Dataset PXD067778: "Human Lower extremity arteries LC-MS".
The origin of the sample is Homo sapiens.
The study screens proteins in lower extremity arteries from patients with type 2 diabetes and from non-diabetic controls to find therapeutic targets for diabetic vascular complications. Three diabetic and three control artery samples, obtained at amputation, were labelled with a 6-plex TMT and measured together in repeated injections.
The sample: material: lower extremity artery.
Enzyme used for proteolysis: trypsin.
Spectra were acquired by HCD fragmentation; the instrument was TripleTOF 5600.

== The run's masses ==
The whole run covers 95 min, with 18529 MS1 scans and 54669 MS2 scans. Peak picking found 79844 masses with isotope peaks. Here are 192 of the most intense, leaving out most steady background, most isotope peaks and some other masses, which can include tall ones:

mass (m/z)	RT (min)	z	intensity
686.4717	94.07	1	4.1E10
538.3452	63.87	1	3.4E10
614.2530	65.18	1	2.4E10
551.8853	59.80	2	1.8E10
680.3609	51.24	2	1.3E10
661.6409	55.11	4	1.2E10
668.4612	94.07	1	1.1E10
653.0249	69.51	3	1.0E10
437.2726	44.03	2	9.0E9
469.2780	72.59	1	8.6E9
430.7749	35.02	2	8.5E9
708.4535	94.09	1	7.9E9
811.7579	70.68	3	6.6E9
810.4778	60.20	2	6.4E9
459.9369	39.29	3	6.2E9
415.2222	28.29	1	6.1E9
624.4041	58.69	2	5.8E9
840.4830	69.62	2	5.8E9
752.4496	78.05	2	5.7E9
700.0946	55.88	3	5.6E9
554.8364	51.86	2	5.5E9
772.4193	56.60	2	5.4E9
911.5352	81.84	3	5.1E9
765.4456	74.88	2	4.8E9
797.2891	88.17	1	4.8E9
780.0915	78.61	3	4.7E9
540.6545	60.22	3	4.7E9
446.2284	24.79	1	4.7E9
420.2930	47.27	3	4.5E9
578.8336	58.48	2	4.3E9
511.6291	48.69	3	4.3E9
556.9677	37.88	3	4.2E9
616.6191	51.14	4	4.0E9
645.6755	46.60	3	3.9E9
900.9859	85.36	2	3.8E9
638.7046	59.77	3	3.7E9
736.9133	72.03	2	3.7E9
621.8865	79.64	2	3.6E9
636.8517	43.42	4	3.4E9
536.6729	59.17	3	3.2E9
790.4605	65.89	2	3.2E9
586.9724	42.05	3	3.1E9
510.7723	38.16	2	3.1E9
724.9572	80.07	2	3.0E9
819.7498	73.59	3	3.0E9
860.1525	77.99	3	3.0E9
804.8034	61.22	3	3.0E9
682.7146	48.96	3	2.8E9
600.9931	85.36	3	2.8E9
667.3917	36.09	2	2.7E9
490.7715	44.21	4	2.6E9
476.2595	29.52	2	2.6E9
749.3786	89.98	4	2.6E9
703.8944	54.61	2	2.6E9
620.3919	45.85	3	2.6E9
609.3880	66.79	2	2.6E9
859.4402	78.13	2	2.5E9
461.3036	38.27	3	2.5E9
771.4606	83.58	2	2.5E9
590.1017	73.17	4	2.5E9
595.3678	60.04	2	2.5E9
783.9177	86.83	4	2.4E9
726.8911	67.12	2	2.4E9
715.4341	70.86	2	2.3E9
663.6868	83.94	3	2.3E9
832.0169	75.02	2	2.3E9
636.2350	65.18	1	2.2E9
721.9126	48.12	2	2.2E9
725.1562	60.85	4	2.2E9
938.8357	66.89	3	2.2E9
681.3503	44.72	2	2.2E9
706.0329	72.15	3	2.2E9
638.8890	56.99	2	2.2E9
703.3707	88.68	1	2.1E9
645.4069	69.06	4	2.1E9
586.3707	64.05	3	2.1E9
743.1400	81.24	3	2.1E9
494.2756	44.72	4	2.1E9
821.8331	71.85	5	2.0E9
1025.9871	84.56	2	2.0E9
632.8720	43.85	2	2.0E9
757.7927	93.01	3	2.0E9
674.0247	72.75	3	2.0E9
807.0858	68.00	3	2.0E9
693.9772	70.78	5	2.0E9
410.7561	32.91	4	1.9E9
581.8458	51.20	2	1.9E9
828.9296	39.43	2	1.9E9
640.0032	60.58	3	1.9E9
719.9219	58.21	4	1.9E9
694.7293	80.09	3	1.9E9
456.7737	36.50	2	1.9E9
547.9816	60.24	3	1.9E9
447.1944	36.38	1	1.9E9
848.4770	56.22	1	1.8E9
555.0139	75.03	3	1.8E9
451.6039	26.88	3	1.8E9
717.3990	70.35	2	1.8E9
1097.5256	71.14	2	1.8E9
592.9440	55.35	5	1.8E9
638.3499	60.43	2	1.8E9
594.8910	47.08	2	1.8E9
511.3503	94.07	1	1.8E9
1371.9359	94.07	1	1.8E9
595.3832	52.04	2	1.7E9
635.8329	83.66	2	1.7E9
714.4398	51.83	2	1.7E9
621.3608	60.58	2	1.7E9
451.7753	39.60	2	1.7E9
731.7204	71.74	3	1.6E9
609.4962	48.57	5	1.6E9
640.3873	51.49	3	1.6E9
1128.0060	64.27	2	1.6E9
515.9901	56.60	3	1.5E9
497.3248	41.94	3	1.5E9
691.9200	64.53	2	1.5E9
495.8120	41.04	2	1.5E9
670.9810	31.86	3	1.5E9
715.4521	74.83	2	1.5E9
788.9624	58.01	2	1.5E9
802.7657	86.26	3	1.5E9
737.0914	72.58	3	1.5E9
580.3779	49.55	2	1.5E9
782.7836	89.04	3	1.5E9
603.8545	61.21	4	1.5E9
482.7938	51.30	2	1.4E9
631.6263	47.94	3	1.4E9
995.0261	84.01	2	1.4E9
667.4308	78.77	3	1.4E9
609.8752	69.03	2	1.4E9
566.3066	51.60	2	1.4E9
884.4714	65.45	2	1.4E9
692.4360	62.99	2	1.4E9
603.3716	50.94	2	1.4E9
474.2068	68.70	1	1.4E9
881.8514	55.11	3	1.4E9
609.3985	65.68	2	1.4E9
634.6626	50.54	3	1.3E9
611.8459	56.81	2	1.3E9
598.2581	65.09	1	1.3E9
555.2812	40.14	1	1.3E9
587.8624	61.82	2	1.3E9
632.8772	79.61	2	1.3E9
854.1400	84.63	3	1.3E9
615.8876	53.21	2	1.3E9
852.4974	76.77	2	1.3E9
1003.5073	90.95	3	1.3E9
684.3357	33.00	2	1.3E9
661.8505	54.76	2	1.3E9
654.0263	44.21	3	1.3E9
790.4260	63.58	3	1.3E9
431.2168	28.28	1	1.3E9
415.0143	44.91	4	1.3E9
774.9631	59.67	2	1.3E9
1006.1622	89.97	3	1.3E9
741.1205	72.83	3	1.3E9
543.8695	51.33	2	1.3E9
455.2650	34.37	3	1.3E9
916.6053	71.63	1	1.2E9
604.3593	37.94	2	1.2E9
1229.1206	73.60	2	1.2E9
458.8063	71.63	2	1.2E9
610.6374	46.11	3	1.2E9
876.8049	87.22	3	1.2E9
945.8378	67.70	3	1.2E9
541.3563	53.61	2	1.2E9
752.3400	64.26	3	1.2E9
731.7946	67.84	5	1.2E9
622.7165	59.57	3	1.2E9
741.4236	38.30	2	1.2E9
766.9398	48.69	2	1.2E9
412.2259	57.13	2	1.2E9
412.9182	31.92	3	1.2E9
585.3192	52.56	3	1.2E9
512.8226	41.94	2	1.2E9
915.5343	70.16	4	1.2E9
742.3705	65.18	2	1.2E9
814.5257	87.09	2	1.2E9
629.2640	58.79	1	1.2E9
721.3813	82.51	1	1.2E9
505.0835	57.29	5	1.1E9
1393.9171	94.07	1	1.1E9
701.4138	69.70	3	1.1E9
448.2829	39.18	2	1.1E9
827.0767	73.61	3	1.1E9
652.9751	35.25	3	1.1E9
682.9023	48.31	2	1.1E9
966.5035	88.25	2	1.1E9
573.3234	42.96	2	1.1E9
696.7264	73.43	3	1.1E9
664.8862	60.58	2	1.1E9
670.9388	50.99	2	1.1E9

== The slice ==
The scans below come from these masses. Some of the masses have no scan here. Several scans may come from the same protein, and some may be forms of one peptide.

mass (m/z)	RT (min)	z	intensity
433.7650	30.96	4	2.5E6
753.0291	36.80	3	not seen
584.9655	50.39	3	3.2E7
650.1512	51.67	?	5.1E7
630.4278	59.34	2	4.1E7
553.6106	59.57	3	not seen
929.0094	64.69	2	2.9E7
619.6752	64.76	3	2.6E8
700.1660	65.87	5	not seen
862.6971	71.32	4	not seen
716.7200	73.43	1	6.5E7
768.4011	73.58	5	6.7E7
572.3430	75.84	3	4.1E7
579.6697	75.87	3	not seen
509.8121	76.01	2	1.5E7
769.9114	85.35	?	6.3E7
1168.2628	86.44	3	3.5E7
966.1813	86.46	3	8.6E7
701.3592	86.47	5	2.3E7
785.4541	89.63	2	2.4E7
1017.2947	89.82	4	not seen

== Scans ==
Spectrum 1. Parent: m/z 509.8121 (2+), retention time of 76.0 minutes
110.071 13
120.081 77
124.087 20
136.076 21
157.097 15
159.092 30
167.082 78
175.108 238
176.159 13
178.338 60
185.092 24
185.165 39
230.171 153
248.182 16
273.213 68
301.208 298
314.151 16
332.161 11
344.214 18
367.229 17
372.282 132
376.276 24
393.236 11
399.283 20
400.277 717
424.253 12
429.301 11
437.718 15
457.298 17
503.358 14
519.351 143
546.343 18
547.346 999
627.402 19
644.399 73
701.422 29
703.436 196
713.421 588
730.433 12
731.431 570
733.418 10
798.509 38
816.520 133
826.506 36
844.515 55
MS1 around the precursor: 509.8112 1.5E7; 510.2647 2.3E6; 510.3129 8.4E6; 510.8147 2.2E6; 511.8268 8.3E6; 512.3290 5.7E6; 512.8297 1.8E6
Marked peaks:
mz,ion
547.35,b3
400.28,b2
713.42,b5-H2O
731.43,b5
301.21,b1
175.11,y2
703.44,a5
230.17,whole tag
519.35,a3
816.52,a6
372.28,a2
167.08,int(PS-H2O)
120.08,immonium F
644.40,b4
273.21,a1
844.52,b6
826.51,b6-H2O
185.09,int(PS)
314.15,int(FPS-H2O)
157.10,y2-H2O
332.16,int(FPS)
Suggested sequence: [+229.1629]-AVFPSIVG
Confidence: 99%
Also possible: nothing close

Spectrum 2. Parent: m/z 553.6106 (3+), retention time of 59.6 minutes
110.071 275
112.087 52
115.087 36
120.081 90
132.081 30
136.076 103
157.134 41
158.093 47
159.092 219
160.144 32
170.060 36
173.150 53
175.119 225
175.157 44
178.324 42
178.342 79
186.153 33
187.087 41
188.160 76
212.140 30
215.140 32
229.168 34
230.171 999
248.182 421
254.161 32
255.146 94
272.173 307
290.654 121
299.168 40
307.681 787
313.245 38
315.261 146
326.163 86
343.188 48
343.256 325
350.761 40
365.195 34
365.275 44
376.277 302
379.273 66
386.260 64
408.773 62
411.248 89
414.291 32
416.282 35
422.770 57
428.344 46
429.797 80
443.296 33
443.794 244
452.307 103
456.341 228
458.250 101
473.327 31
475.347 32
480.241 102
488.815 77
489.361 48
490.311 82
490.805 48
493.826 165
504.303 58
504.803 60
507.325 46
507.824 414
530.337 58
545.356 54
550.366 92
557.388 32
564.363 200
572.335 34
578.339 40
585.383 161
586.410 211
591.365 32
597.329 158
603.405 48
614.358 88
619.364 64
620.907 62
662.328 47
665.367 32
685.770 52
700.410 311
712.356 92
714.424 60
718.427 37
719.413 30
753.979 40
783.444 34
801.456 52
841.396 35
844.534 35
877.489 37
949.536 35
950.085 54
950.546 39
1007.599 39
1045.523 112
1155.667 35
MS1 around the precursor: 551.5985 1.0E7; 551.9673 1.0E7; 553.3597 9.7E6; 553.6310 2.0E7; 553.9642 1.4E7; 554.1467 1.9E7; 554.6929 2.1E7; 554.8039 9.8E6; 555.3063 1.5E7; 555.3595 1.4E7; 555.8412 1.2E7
Marked peaks: none
Suggested sequence: unidentified

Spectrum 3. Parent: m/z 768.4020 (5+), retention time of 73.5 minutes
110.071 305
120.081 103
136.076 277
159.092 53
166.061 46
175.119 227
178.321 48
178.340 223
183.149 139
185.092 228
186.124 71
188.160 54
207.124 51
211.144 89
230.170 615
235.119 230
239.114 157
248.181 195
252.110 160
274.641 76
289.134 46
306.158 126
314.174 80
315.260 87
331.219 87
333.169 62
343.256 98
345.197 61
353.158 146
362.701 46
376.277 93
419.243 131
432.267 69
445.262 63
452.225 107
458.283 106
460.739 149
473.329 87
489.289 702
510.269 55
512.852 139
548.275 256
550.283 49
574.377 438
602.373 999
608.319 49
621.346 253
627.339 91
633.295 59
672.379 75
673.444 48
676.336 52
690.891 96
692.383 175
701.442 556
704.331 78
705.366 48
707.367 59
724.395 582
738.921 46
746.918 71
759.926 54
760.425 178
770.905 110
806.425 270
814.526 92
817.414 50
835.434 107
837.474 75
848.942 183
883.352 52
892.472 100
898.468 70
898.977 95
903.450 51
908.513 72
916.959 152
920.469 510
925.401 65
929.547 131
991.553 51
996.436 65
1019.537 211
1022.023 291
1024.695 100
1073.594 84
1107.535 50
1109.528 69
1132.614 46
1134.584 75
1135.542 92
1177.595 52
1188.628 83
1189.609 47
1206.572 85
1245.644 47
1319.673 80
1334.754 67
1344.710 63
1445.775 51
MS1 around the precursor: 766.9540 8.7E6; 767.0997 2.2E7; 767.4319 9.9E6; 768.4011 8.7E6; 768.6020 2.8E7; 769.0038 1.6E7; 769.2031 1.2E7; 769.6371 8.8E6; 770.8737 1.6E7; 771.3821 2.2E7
Marked peaks:
mz,ion
602.37,b4
489.29,b3
230.17,whole tag
701.44,b5
574.38,a4
110.07,immonium H
1022.02,y18++
136.08,immonium Y
848.94,b15++
916.96,y16++
353.16,int(THN)
929.55,b7
306.16,int(PHA)
770.91,y14++
835.43,y15++
452.23,int(VTHN)
898.98,b16++ isotope
814.53,b6
331.22,b1
1073.59,b9
1188.63,b10
898.47,b16++
432.27,b2
1344.71,b12
1445.78,b13
550.28,int(PHAIM)
673.44,a5
1245.64,b11
Suggested sequence: [+229.1629]-TTGIVLDSGDGVTHNVPIYEGYALPHAIMRLDLA
Confidence: 90%
Also possible: nothing close

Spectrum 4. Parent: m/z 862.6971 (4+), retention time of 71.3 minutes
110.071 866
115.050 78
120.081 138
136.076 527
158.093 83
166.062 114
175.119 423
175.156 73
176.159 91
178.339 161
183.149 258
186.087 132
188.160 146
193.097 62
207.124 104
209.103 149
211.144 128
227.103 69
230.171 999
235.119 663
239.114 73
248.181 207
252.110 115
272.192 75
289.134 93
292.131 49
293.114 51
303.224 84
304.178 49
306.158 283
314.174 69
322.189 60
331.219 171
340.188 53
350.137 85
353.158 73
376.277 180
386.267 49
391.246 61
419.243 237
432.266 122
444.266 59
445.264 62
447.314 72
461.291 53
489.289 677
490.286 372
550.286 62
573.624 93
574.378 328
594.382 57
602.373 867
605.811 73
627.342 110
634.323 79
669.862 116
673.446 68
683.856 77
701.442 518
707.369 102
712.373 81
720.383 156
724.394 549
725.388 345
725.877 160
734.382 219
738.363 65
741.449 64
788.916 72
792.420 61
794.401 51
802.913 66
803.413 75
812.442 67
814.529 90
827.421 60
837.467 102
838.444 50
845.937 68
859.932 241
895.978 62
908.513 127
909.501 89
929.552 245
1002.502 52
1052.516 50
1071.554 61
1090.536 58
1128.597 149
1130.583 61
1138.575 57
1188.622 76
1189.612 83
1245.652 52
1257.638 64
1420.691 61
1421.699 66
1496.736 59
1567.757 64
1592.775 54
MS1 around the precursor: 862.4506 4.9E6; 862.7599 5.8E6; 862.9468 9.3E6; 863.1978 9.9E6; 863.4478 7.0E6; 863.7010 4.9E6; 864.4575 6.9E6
Marked peaks: none
Suggested sequence: no confident match

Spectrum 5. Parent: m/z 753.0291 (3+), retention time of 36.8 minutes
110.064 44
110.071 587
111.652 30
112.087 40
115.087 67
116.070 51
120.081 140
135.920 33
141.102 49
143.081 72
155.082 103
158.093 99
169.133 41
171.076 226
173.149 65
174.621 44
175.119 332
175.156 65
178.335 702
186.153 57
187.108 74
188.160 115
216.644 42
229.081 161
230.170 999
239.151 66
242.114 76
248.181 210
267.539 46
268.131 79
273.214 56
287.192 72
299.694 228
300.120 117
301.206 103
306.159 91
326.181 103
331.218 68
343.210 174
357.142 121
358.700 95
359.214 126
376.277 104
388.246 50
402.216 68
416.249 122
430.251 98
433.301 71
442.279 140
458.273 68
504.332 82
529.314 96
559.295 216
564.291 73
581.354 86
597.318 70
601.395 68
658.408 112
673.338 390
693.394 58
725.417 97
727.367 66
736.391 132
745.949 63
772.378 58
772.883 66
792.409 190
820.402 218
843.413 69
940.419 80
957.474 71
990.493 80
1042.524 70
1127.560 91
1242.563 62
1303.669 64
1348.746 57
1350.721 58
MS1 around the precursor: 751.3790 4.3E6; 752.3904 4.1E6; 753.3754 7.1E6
Marked peaks:
mz,ion
230.17,whole tag
110.07,immonium H
673.34,b4
175.12,y1
299.69,y5++
820.40,b5
559.30,b3
792.41,a5
343.21,y3
120.08,immonium F
359.21,b1
326.18,y3-NH3
158.09,y1-NH3
430.25,b2
581.35,y5-NH3
957.47,b6
1042.52,y9
331.22,a1
112.09,immonium R-NH3
Suggested sequence: [+229.1629]-EAENFHEEDDVDVRPAR
Confidence: 99%
Also possible: nothing close

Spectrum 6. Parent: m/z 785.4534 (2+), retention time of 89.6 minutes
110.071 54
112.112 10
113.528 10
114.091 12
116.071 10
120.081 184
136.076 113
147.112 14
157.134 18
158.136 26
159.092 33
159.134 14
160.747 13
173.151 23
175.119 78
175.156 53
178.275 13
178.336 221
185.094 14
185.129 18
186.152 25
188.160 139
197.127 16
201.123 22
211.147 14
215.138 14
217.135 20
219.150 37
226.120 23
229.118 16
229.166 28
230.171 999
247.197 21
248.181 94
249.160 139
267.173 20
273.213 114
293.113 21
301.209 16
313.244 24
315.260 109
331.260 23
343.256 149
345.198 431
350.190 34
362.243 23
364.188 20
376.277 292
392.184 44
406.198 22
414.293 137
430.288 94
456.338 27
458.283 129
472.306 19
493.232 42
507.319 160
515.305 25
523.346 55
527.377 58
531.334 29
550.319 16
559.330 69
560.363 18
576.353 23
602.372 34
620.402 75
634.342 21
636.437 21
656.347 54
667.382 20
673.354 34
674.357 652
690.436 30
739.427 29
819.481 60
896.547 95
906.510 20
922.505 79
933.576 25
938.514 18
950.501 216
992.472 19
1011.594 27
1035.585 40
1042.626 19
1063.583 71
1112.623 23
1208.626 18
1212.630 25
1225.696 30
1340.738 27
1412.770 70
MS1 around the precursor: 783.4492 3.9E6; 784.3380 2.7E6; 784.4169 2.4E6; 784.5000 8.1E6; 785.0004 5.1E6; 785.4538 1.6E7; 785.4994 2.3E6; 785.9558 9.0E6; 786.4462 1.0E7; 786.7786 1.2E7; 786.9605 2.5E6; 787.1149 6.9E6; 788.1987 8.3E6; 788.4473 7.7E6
Marked peaks:
mz,ion
230.17,whole tag
674.36,b4
345.20,b1
950.50,b6
458.28,b2
136.08,immonium Y
896.55,y5
430.29,a2
922.51,a6
620.40,y3
559.33,b3
656.35,b4-H2O
392.18,int(DYL)
493.23,int(LTDY)
1225.70,y8
531.33,a3
1112.62,y7
114.09,y1-H2O
Suggested sequence: [+229.1629]-DLTDYLMK[+229.1629]I
Confidence: 95%
Also possible: nothing close

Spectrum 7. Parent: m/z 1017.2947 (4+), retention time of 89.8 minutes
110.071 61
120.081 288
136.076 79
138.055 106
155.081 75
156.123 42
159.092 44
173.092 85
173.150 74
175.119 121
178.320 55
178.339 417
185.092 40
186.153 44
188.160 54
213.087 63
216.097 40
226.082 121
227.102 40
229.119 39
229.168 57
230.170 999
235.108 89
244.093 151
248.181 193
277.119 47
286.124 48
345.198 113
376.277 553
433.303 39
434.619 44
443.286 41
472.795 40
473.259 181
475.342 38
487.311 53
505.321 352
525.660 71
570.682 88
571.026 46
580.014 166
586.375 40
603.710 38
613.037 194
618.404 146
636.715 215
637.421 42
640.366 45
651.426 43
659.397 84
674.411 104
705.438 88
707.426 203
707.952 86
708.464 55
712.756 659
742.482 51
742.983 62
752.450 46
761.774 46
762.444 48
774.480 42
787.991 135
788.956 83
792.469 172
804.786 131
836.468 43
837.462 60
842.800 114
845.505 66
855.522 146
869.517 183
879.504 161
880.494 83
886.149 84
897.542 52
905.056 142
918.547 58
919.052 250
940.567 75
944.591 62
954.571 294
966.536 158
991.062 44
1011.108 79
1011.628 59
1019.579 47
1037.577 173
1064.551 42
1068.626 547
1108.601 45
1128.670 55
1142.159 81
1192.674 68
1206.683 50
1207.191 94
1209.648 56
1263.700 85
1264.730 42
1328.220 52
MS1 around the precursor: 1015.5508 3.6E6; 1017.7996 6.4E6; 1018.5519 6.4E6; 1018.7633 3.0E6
Marked peaks:
mz,ion
230.17,whole tag
712.76,b12+++
376.28,y1
1068.63,b12++
505.32,y2
954.57,b10++
120.08,immonium F
919.05,b9++
636.72,b10+++
613.04,b9+++
869.52,b8++
1037.58,y8
792.47,y5
580.01,b8+++
879.50,y6
966.54,y7
244.09,int(EN)
618.40,y3
787.99,b7++
804.79,b14+++
226.08,int(EN-H2O)
842.80,b15+++
345.20,b1
674.41,b11+++
1207.19,b14++ isotope
705.44,y4
173.09,int(AT)
1263.70,b15++
1142.16,b13++
1011.11,b11++
136.08,immonium Y
155.08,int(AT-H2O)
525.66,b7+++
944.59,b4
1209.65,y10
487.31,y2-H2O
1328.22,b16++
1206.68,b14++
277.12,int(FE)
761.77,b13+++
1108.60,y9
434.62,b5+++
651.43,b5++
472.80,b4++
216.10,int(EN-CO)
229.12,int(LD)
Suggested sequence: [+229.1629]-DIK[+229.1629]EK[+229.1629]LC[+57.0215]YVALDFENEMATAASSSSLEK[+229.1629]
Confidence: 99%
Also possible: nothing close

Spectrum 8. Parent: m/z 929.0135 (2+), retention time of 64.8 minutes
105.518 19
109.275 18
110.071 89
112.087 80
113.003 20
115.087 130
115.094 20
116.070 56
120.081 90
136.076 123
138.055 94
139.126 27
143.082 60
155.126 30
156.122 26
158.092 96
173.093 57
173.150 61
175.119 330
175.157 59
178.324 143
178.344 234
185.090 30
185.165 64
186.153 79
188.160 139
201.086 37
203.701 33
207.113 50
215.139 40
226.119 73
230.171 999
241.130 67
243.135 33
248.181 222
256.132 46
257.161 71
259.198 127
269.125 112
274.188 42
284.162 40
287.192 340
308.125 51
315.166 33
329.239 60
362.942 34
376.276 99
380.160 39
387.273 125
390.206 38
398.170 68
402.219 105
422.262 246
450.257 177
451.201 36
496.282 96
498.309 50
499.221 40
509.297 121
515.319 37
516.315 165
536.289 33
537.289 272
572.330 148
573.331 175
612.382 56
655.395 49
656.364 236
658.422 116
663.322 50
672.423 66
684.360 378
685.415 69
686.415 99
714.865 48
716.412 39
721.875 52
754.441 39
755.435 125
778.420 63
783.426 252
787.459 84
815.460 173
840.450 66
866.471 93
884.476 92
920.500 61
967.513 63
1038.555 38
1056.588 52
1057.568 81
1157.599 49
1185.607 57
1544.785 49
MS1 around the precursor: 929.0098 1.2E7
Marked peaks:
mz,ion
230.17,whole tag
684.36,b4
287.19,b1
175.12,y1
537.29,b3
783.43,b5
422.26,a2
656.36,a4
450.26,b2
516.32,y4
259.20,a1
387.27,y3
755.44,a5
136.08,immonium Y
509.30,a3
158.09,y1-NH3
866.47,b6-H2O
884.48,b6
120.08,immonium F
1057.57,y9-NH3
112.09,immonium R-NH3
257.16,y2-NH3
398.17,int(YSF)
672.42,y5
967.51,b7-H2O
920.50,prec-NH3++
1185.61,b9
1056.59,y9-H2O
498.31,y4-H2O
655.40,y5-NH3
274.19,y2
380.16,int(YSF-H2O)
1038.56,b8-H2O
Suggested sequence: [+229.1629]-GYSFVTTAEREIVR
Confidence: 99%
Also possible: nothing close

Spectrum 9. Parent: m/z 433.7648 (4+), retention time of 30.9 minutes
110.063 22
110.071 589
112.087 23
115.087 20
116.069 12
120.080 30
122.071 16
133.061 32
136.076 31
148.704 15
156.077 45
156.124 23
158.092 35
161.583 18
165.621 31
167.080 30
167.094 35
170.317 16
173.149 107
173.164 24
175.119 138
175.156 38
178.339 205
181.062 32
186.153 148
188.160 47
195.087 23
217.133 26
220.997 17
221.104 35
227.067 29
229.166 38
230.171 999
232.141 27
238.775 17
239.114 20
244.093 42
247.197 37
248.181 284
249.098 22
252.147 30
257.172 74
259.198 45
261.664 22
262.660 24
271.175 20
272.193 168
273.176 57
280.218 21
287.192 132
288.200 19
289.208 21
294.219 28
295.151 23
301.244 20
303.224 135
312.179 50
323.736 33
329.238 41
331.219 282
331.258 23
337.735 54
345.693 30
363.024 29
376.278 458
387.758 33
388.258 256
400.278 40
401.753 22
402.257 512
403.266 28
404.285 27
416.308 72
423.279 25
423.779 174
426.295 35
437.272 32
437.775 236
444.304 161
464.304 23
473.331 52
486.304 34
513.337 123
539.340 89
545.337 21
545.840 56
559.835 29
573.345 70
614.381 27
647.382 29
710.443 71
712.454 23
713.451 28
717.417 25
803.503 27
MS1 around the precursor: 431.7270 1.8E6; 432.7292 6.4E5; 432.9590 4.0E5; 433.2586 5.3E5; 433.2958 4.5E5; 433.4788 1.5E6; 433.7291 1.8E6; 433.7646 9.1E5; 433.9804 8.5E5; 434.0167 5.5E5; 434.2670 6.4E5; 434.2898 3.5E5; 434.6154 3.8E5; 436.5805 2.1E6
Marked peaks:
mz,ion
230.17,whole tag
110.07,immonium H
402.26,b3++
376.28,y1
437.78,b4++
513.34,y2
257.17,y2++
337.74,b2++
486.30,b5++
120.08,immonium F
559.84,b6++
294.22,b1++
803.50,b3
614.38,y3
Suggested sequence: [+229.1629]-K[+229.1629]SEAPFTHK[+229.1629]
Confidence: 99%
Also possible: nothing close

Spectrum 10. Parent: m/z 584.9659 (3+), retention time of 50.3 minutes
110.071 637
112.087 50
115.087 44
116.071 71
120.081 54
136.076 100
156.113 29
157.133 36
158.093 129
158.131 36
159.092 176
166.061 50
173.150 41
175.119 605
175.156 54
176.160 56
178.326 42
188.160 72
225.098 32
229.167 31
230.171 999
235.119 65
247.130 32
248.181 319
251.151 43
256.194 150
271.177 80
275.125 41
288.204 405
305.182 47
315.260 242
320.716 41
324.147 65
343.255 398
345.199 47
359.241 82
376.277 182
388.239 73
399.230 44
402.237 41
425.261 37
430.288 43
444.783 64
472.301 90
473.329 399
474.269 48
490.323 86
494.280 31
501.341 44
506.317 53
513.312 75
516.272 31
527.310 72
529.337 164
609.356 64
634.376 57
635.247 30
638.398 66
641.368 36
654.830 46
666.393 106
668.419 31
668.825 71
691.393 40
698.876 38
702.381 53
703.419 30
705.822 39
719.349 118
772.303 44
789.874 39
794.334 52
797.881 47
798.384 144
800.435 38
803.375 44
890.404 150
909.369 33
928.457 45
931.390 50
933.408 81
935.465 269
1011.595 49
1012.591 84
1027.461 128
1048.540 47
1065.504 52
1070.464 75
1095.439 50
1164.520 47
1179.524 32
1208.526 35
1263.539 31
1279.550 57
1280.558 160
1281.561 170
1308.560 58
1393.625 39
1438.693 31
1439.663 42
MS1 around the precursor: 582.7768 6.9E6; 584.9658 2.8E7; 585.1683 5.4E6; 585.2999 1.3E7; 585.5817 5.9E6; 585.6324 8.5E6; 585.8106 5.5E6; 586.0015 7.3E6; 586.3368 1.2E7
Marked peaks: none
Suggested sequence: no reliable match

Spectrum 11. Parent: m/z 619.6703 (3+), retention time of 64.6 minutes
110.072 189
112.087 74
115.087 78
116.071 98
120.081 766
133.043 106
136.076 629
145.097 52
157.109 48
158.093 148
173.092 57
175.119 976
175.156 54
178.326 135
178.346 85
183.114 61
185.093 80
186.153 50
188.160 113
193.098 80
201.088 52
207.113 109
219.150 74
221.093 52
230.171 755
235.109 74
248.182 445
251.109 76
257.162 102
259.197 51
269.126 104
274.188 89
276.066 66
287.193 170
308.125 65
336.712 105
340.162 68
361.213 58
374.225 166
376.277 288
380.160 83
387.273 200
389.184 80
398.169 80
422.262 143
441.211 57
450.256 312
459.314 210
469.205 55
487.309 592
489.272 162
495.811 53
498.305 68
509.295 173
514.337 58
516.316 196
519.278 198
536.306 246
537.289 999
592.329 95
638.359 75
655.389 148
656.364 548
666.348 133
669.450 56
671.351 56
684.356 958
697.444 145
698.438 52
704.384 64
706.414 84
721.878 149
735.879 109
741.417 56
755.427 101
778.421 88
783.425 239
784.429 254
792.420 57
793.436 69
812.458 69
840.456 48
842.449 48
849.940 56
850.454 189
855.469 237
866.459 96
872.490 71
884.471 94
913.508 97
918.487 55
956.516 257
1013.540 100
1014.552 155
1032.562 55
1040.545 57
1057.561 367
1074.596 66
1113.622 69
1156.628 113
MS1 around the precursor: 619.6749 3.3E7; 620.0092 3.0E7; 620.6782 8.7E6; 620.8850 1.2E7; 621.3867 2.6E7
Same neutral mass as scan 8, at another charge and at about the same time. The peaks in common include scan 8's b3, b4, b5, b6, y1, y2, y3 and y4.
Marked peaks:
mz,ion
537.29,b3
175.12,y1
684.36,b4
120.08,immonium F
230.17,whole tag
136.08,immonium Y
656.36,a4
1057.56,y9-NH3
450.26,b2
956.52,y8-NH3
784.43,y6-NH3
783.43,b5
855.47,y7-NH3
387.27,y3
519.28,b3-H2O
516.32,y4
509.30,a3
287.19,b1
655.39,y5-NH3
158.09,y1-NH3
422.26,a2
666.35,b4-H2O
1156.63,y10-NH3
207.11,int(SF-CO)
735.88,b11++
336.71,y5++
257.16,y2-NH3
755.43,a5
866.46,b6-H2O
884.47,b6
274.19,y2
380.16,int(YSF-H2O)
398.17,int(YSF)
112.09,immonium R-NH3
235.11,int(SF)
872.49,y7
498.31,y4-H2O
1074.60,y9
704.38,y12++
792.42,b12++
173.09,int(TA)
671.35,b10++
145.10,int(TA-CO)
201.09,int(AE)
259.20,a1
157.11,y1-H2O
Suggested sequence: [+229.1629]-GYSFVTTAEREIVR
Confidence: 90%
Also possible: nothing close

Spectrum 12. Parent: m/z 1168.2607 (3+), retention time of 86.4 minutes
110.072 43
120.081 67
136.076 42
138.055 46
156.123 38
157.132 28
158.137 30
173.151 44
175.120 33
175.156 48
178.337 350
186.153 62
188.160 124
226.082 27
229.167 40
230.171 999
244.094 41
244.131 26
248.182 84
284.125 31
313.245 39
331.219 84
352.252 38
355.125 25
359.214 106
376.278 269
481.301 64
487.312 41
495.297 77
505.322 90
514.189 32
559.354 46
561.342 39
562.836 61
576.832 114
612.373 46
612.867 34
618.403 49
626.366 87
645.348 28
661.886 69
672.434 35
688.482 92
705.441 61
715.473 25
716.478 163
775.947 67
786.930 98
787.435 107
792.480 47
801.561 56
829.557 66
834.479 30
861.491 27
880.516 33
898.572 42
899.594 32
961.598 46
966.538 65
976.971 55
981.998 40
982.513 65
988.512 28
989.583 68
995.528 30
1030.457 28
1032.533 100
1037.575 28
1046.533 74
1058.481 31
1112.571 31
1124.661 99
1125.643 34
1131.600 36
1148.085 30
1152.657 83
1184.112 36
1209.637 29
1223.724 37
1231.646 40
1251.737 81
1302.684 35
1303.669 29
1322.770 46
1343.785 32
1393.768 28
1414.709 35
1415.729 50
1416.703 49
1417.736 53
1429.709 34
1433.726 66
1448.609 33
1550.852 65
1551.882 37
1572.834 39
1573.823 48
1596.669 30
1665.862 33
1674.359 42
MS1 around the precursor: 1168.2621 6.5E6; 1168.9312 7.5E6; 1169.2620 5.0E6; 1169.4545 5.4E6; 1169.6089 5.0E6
Against scan 7, this peptide measures about 563.39 Da lighter. Shared peaks include scan 7's y1, y2, y3, y4, y5, y7, y8 and y10. Shifted by that mass, divided by the ion's charge: that scan's b15++ to 982.00 (b12++ here), b16++ to 1046.53 (b13++ here).
Marked peaks:
mz,ion
230.17,whole tag
376.28,y1
716.48,b2
576.83,b5++
359.21,b1
1124.66,a5
688.48,a2
505.32,y2
626.37,b6++
331.22,a1
1152.66,b5
1251.74,b6
495.30,b4++
1046.53,b13++
661.89,b7++
989.58,b4
120.08,immonium F
775.95,b9++
829.56,b3
1550.85,b9
966.54,y7
705.44,y4
801.56,a3
976.97,y16++
618.40,y3
792.48,y5
1322.77,b7
961.60,a4
136.08,immonium Y
487.31,y2-H2O
982.00,b12++
1223.72,a6
1303.67,b19-H2O++
1209.64,y10
1037.58,y8
861.49,y6-H2O
244.13,int(ATA)
Suggested sequence: [+229.1629]-EK[+229.1629]LC[+57.0215]YVALDFENEMATAASSSSLEK[+229.1629] plus a sodium ion in place of a proton (+21.982 Da), site not determined
Confidence: 90%
Also possible: nothing close

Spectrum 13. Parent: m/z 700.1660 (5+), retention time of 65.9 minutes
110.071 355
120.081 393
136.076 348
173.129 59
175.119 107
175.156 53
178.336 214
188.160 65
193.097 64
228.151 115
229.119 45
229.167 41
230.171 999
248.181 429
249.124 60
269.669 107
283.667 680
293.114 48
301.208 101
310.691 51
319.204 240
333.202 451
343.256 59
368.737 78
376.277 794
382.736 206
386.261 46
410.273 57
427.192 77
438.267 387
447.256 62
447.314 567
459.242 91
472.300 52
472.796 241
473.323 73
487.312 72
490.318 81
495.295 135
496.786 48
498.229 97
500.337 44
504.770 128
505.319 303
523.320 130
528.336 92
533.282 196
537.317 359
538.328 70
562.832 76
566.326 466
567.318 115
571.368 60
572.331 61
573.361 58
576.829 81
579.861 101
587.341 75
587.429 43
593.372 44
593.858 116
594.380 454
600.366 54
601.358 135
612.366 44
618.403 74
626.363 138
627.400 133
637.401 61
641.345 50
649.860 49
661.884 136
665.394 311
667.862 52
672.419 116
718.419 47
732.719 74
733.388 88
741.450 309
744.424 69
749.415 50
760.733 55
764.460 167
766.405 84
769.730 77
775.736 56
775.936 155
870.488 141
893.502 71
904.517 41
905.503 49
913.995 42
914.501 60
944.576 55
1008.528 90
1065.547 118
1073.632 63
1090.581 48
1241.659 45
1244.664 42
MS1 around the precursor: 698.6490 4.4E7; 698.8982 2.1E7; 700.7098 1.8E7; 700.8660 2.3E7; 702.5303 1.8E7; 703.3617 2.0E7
Against scan 12, the neutral mass is about 5.97 Da lighter. Recurring here: that scan's b4++, b5++, b6++, b7++, b9++, y1, y2 and y3.
Marked peaks:
mz,ion
230.17,whole tag
376.28,y1
120.08,immonium F
136.08,immonium Y
505.32,y2
775.94,b9++
626.36,b6++
661.88,b7++
495.30,b4++
576.83,b5++
618.40,y3
487.31,y2-H2O
914.50,b11++ isotope
718.42,b8++
914.00,b11++
Suggested sequence: [+229.1629]-EK[+229.1629]LC[+57.0215]YVALDFENEM[+15.9949]ATAASSSSLEK[+229.1629]
Confidence: 90%
Also possible: nothing close
Apparently also in the isolation window: [+229.1629]-AHQVVEDGYEFFAK[+229.1629] (3+), giving b2 438.27, y2 447.31, b3 566.33, y3 594.38, b4 665.39, y4 741.45, b5 764.46, y5 870.49, b6 893.50, b7 1008.53, b8 1065.55, y7 1090.58

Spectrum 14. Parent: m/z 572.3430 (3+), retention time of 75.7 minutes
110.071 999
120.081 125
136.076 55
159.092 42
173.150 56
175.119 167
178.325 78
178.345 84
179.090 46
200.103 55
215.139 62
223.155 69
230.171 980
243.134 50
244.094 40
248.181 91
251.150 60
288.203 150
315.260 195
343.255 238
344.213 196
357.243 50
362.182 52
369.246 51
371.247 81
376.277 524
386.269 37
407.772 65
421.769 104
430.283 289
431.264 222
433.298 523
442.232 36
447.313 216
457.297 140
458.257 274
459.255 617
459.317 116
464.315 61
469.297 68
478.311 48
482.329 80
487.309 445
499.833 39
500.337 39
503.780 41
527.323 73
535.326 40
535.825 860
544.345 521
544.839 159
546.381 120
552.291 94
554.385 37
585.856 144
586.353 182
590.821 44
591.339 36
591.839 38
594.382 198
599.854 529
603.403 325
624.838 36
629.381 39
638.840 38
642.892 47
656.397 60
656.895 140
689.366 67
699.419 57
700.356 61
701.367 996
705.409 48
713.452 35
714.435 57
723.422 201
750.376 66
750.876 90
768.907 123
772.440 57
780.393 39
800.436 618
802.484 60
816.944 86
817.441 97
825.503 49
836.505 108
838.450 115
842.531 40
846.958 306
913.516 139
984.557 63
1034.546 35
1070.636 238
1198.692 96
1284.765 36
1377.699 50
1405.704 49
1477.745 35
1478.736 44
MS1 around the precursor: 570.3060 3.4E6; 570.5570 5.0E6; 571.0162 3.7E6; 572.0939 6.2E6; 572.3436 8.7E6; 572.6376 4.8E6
Marked peaks:
mz,ion
701.37,b4
230.17,whole tag
800.44,b5
376.28,y1
433.30,y2
603.40,y4
344.21,b1
457.30,b2
913.52,b6
546.38,y3
984.56,b7
714.44,y5-NH3
772.44,a5
Suggested sequence: [+229.1629]-NIEDVIAQGIGK[+229.1629]
Confidence: 99%
Also possible: nothing close

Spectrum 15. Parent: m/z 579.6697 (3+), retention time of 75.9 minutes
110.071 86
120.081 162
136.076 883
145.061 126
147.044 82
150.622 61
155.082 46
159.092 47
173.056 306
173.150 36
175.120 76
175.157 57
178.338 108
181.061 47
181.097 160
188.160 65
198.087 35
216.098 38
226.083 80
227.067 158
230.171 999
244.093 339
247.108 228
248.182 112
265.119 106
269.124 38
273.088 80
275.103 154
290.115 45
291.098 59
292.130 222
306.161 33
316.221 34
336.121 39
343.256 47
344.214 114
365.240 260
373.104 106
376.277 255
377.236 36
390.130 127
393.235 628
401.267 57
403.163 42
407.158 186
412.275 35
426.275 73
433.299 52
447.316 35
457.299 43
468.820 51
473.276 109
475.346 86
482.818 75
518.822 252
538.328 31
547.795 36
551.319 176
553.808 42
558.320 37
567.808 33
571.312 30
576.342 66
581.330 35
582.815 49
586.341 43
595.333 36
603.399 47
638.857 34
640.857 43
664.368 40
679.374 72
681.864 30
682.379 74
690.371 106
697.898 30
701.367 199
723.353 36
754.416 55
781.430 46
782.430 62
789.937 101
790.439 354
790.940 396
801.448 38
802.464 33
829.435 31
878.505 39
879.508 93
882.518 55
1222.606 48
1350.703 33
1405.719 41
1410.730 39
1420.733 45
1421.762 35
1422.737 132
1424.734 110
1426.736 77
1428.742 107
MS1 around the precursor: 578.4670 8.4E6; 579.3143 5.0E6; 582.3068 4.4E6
Marked peaks:
mz,ion
230.17,whole tag
376.28,y1
344.21,b1
576.34,y9++
433.30,y2
640.86,y10++
586.34,b3
457.30,b2
723.35,b4
316.22,a1
Suggested sequence: [+229.1629]-NIEDVIAQGIGK[+229.1629] + a sodium ion in place of a proton (+21.982 Da) (site open)
Confidence: 40%
Also possible: something else [60%]

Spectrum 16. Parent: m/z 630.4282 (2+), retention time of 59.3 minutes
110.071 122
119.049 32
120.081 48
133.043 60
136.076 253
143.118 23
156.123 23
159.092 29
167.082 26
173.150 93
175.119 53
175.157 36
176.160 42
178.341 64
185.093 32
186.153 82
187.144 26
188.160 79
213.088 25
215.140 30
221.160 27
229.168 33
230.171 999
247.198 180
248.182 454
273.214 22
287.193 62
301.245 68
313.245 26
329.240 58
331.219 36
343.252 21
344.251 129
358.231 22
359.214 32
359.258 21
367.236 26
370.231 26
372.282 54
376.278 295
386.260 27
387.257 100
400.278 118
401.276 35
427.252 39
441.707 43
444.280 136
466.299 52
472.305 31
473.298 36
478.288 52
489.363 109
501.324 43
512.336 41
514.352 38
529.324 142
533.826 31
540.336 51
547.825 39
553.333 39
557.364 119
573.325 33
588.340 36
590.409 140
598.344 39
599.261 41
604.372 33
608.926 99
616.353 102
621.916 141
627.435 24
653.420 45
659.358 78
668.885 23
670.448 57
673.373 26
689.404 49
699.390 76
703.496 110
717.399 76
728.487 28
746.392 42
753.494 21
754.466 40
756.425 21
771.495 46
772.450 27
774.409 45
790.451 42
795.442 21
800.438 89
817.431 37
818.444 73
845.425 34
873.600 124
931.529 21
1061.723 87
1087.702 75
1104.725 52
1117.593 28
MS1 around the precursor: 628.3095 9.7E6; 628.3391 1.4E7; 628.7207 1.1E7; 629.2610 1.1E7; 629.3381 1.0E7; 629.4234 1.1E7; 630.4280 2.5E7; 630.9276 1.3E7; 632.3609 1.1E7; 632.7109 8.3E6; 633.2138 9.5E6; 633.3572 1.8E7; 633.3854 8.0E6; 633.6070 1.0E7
Marked peaks:
mz,ion
230.17,whole tag
376.28,y1
621.92,prec-NH3++
590.41,y3
444.28,b2
873.60,y6
557.36,b3
400.28,y5-NH3++
703.50,y4
489.36,y2
387.26,b1
670.45,b4
540.34,b3-NH3
771.50,b5
653.42,b4-NH3
754.47,b5-NH3
427.25,b2-NH3
753.49,b5-H2O
359.26,a1
Suggested sequence: [+229.1629]-R[+0.9840]GILTLK[+229.1629]
Confidence: 90%
Also possible: nothing close

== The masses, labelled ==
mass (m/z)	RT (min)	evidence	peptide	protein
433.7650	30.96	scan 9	[+229.1629]-K[+229.1629]SEAPFTHK[+229.1629]	NEXN
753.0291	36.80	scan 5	[+229.1629]-EAENFHEEDDVDVRPAR	NEXN
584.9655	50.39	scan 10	unlabelled	-
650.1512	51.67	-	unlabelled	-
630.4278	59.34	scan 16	[+229.1629]-R[+0.9840]GILTLK[+229.1629]	ACTA2 (or a close relative)
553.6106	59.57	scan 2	unlabelled	-
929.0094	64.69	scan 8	[+229.1629]-GYSFVTTAEREIVR	ACTA2 (or a close relative)
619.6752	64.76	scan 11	[+229.1629]-GYSFVTTAEREIVR	ACTA2 (or a close relative)
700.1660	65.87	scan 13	[+229.1629]-EK[+229.1629]LC[+57.0215]YVALDFENEM[+15.9949]ATAASSSSLEK[+229.1629]	ACTA2 (or a close relative)
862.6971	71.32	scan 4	unlabelled	-
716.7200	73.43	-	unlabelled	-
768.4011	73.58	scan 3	[+229.1629]-TTGIVLDSGDGVTHNVPIYEGYALPHAIMRLDLA	ACTA2 (or a close relative)
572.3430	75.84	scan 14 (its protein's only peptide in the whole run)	[+229.1629]-NIEDVIAQGIGK[+229.1629]	RPLP2 (rests on one peptide)
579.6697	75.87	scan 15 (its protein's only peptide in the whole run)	[+229.1629]-NIEDVIAQGIGK[+229.1629], carrying a sodium ion in place of a proton (+21.982 Da) at an undetermined site (only a guess)	RPLP2, if the peptide is right (rests on one peptide)
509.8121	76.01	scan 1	[+229.1629]-AVFPSIVG	ACTA2 (or a close relative)
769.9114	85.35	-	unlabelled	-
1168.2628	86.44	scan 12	[+229.1629]-EK[+229.1629]LC[+57.0215]YVALDFENEMATAASSSSLEK[+229.1629] + a sodium ion in place of a proton (+21.982 Da) (site open)	ACTA2 (or a close relative)
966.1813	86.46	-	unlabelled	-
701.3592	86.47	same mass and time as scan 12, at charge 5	[+229.1629]-EK[+229.1629]LC[+57.0215]YVALDFENEMATAASSSSLEK[+229.1629], carrying a sodium ion in place of a proton (+21.982 Da) at an undetermined site	ACTA2 (or a close relative)
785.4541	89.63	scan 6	[+229.1629]-DLTDYLMK[+229.1629]I	ACTA2 (or a close relative)
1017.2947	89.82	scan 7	[+229.1629]-DIK[+229.1629]EK[+229.1629]LC[+57.0215]YVALDFENEMATAASSSSLEK[+229.1629]	ACTA2 (or a close relative)

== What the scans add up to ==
- Scans 1, 3, 6, 7, 8, 11, 12, 13 and 16: 7 peptides of Actin, aortic smooth muscle (ACTA2, P62736). These scans cover residues 31-38, 64-70, 150-183, 186-194 and 199-240 of its 377 residues. Each could also come from a close relative.
- Scans 5 and 9: 2 peptides of Nexilin (NEXN, Q0ZGT2). These scans cover residues 485-510 of its 675 residues.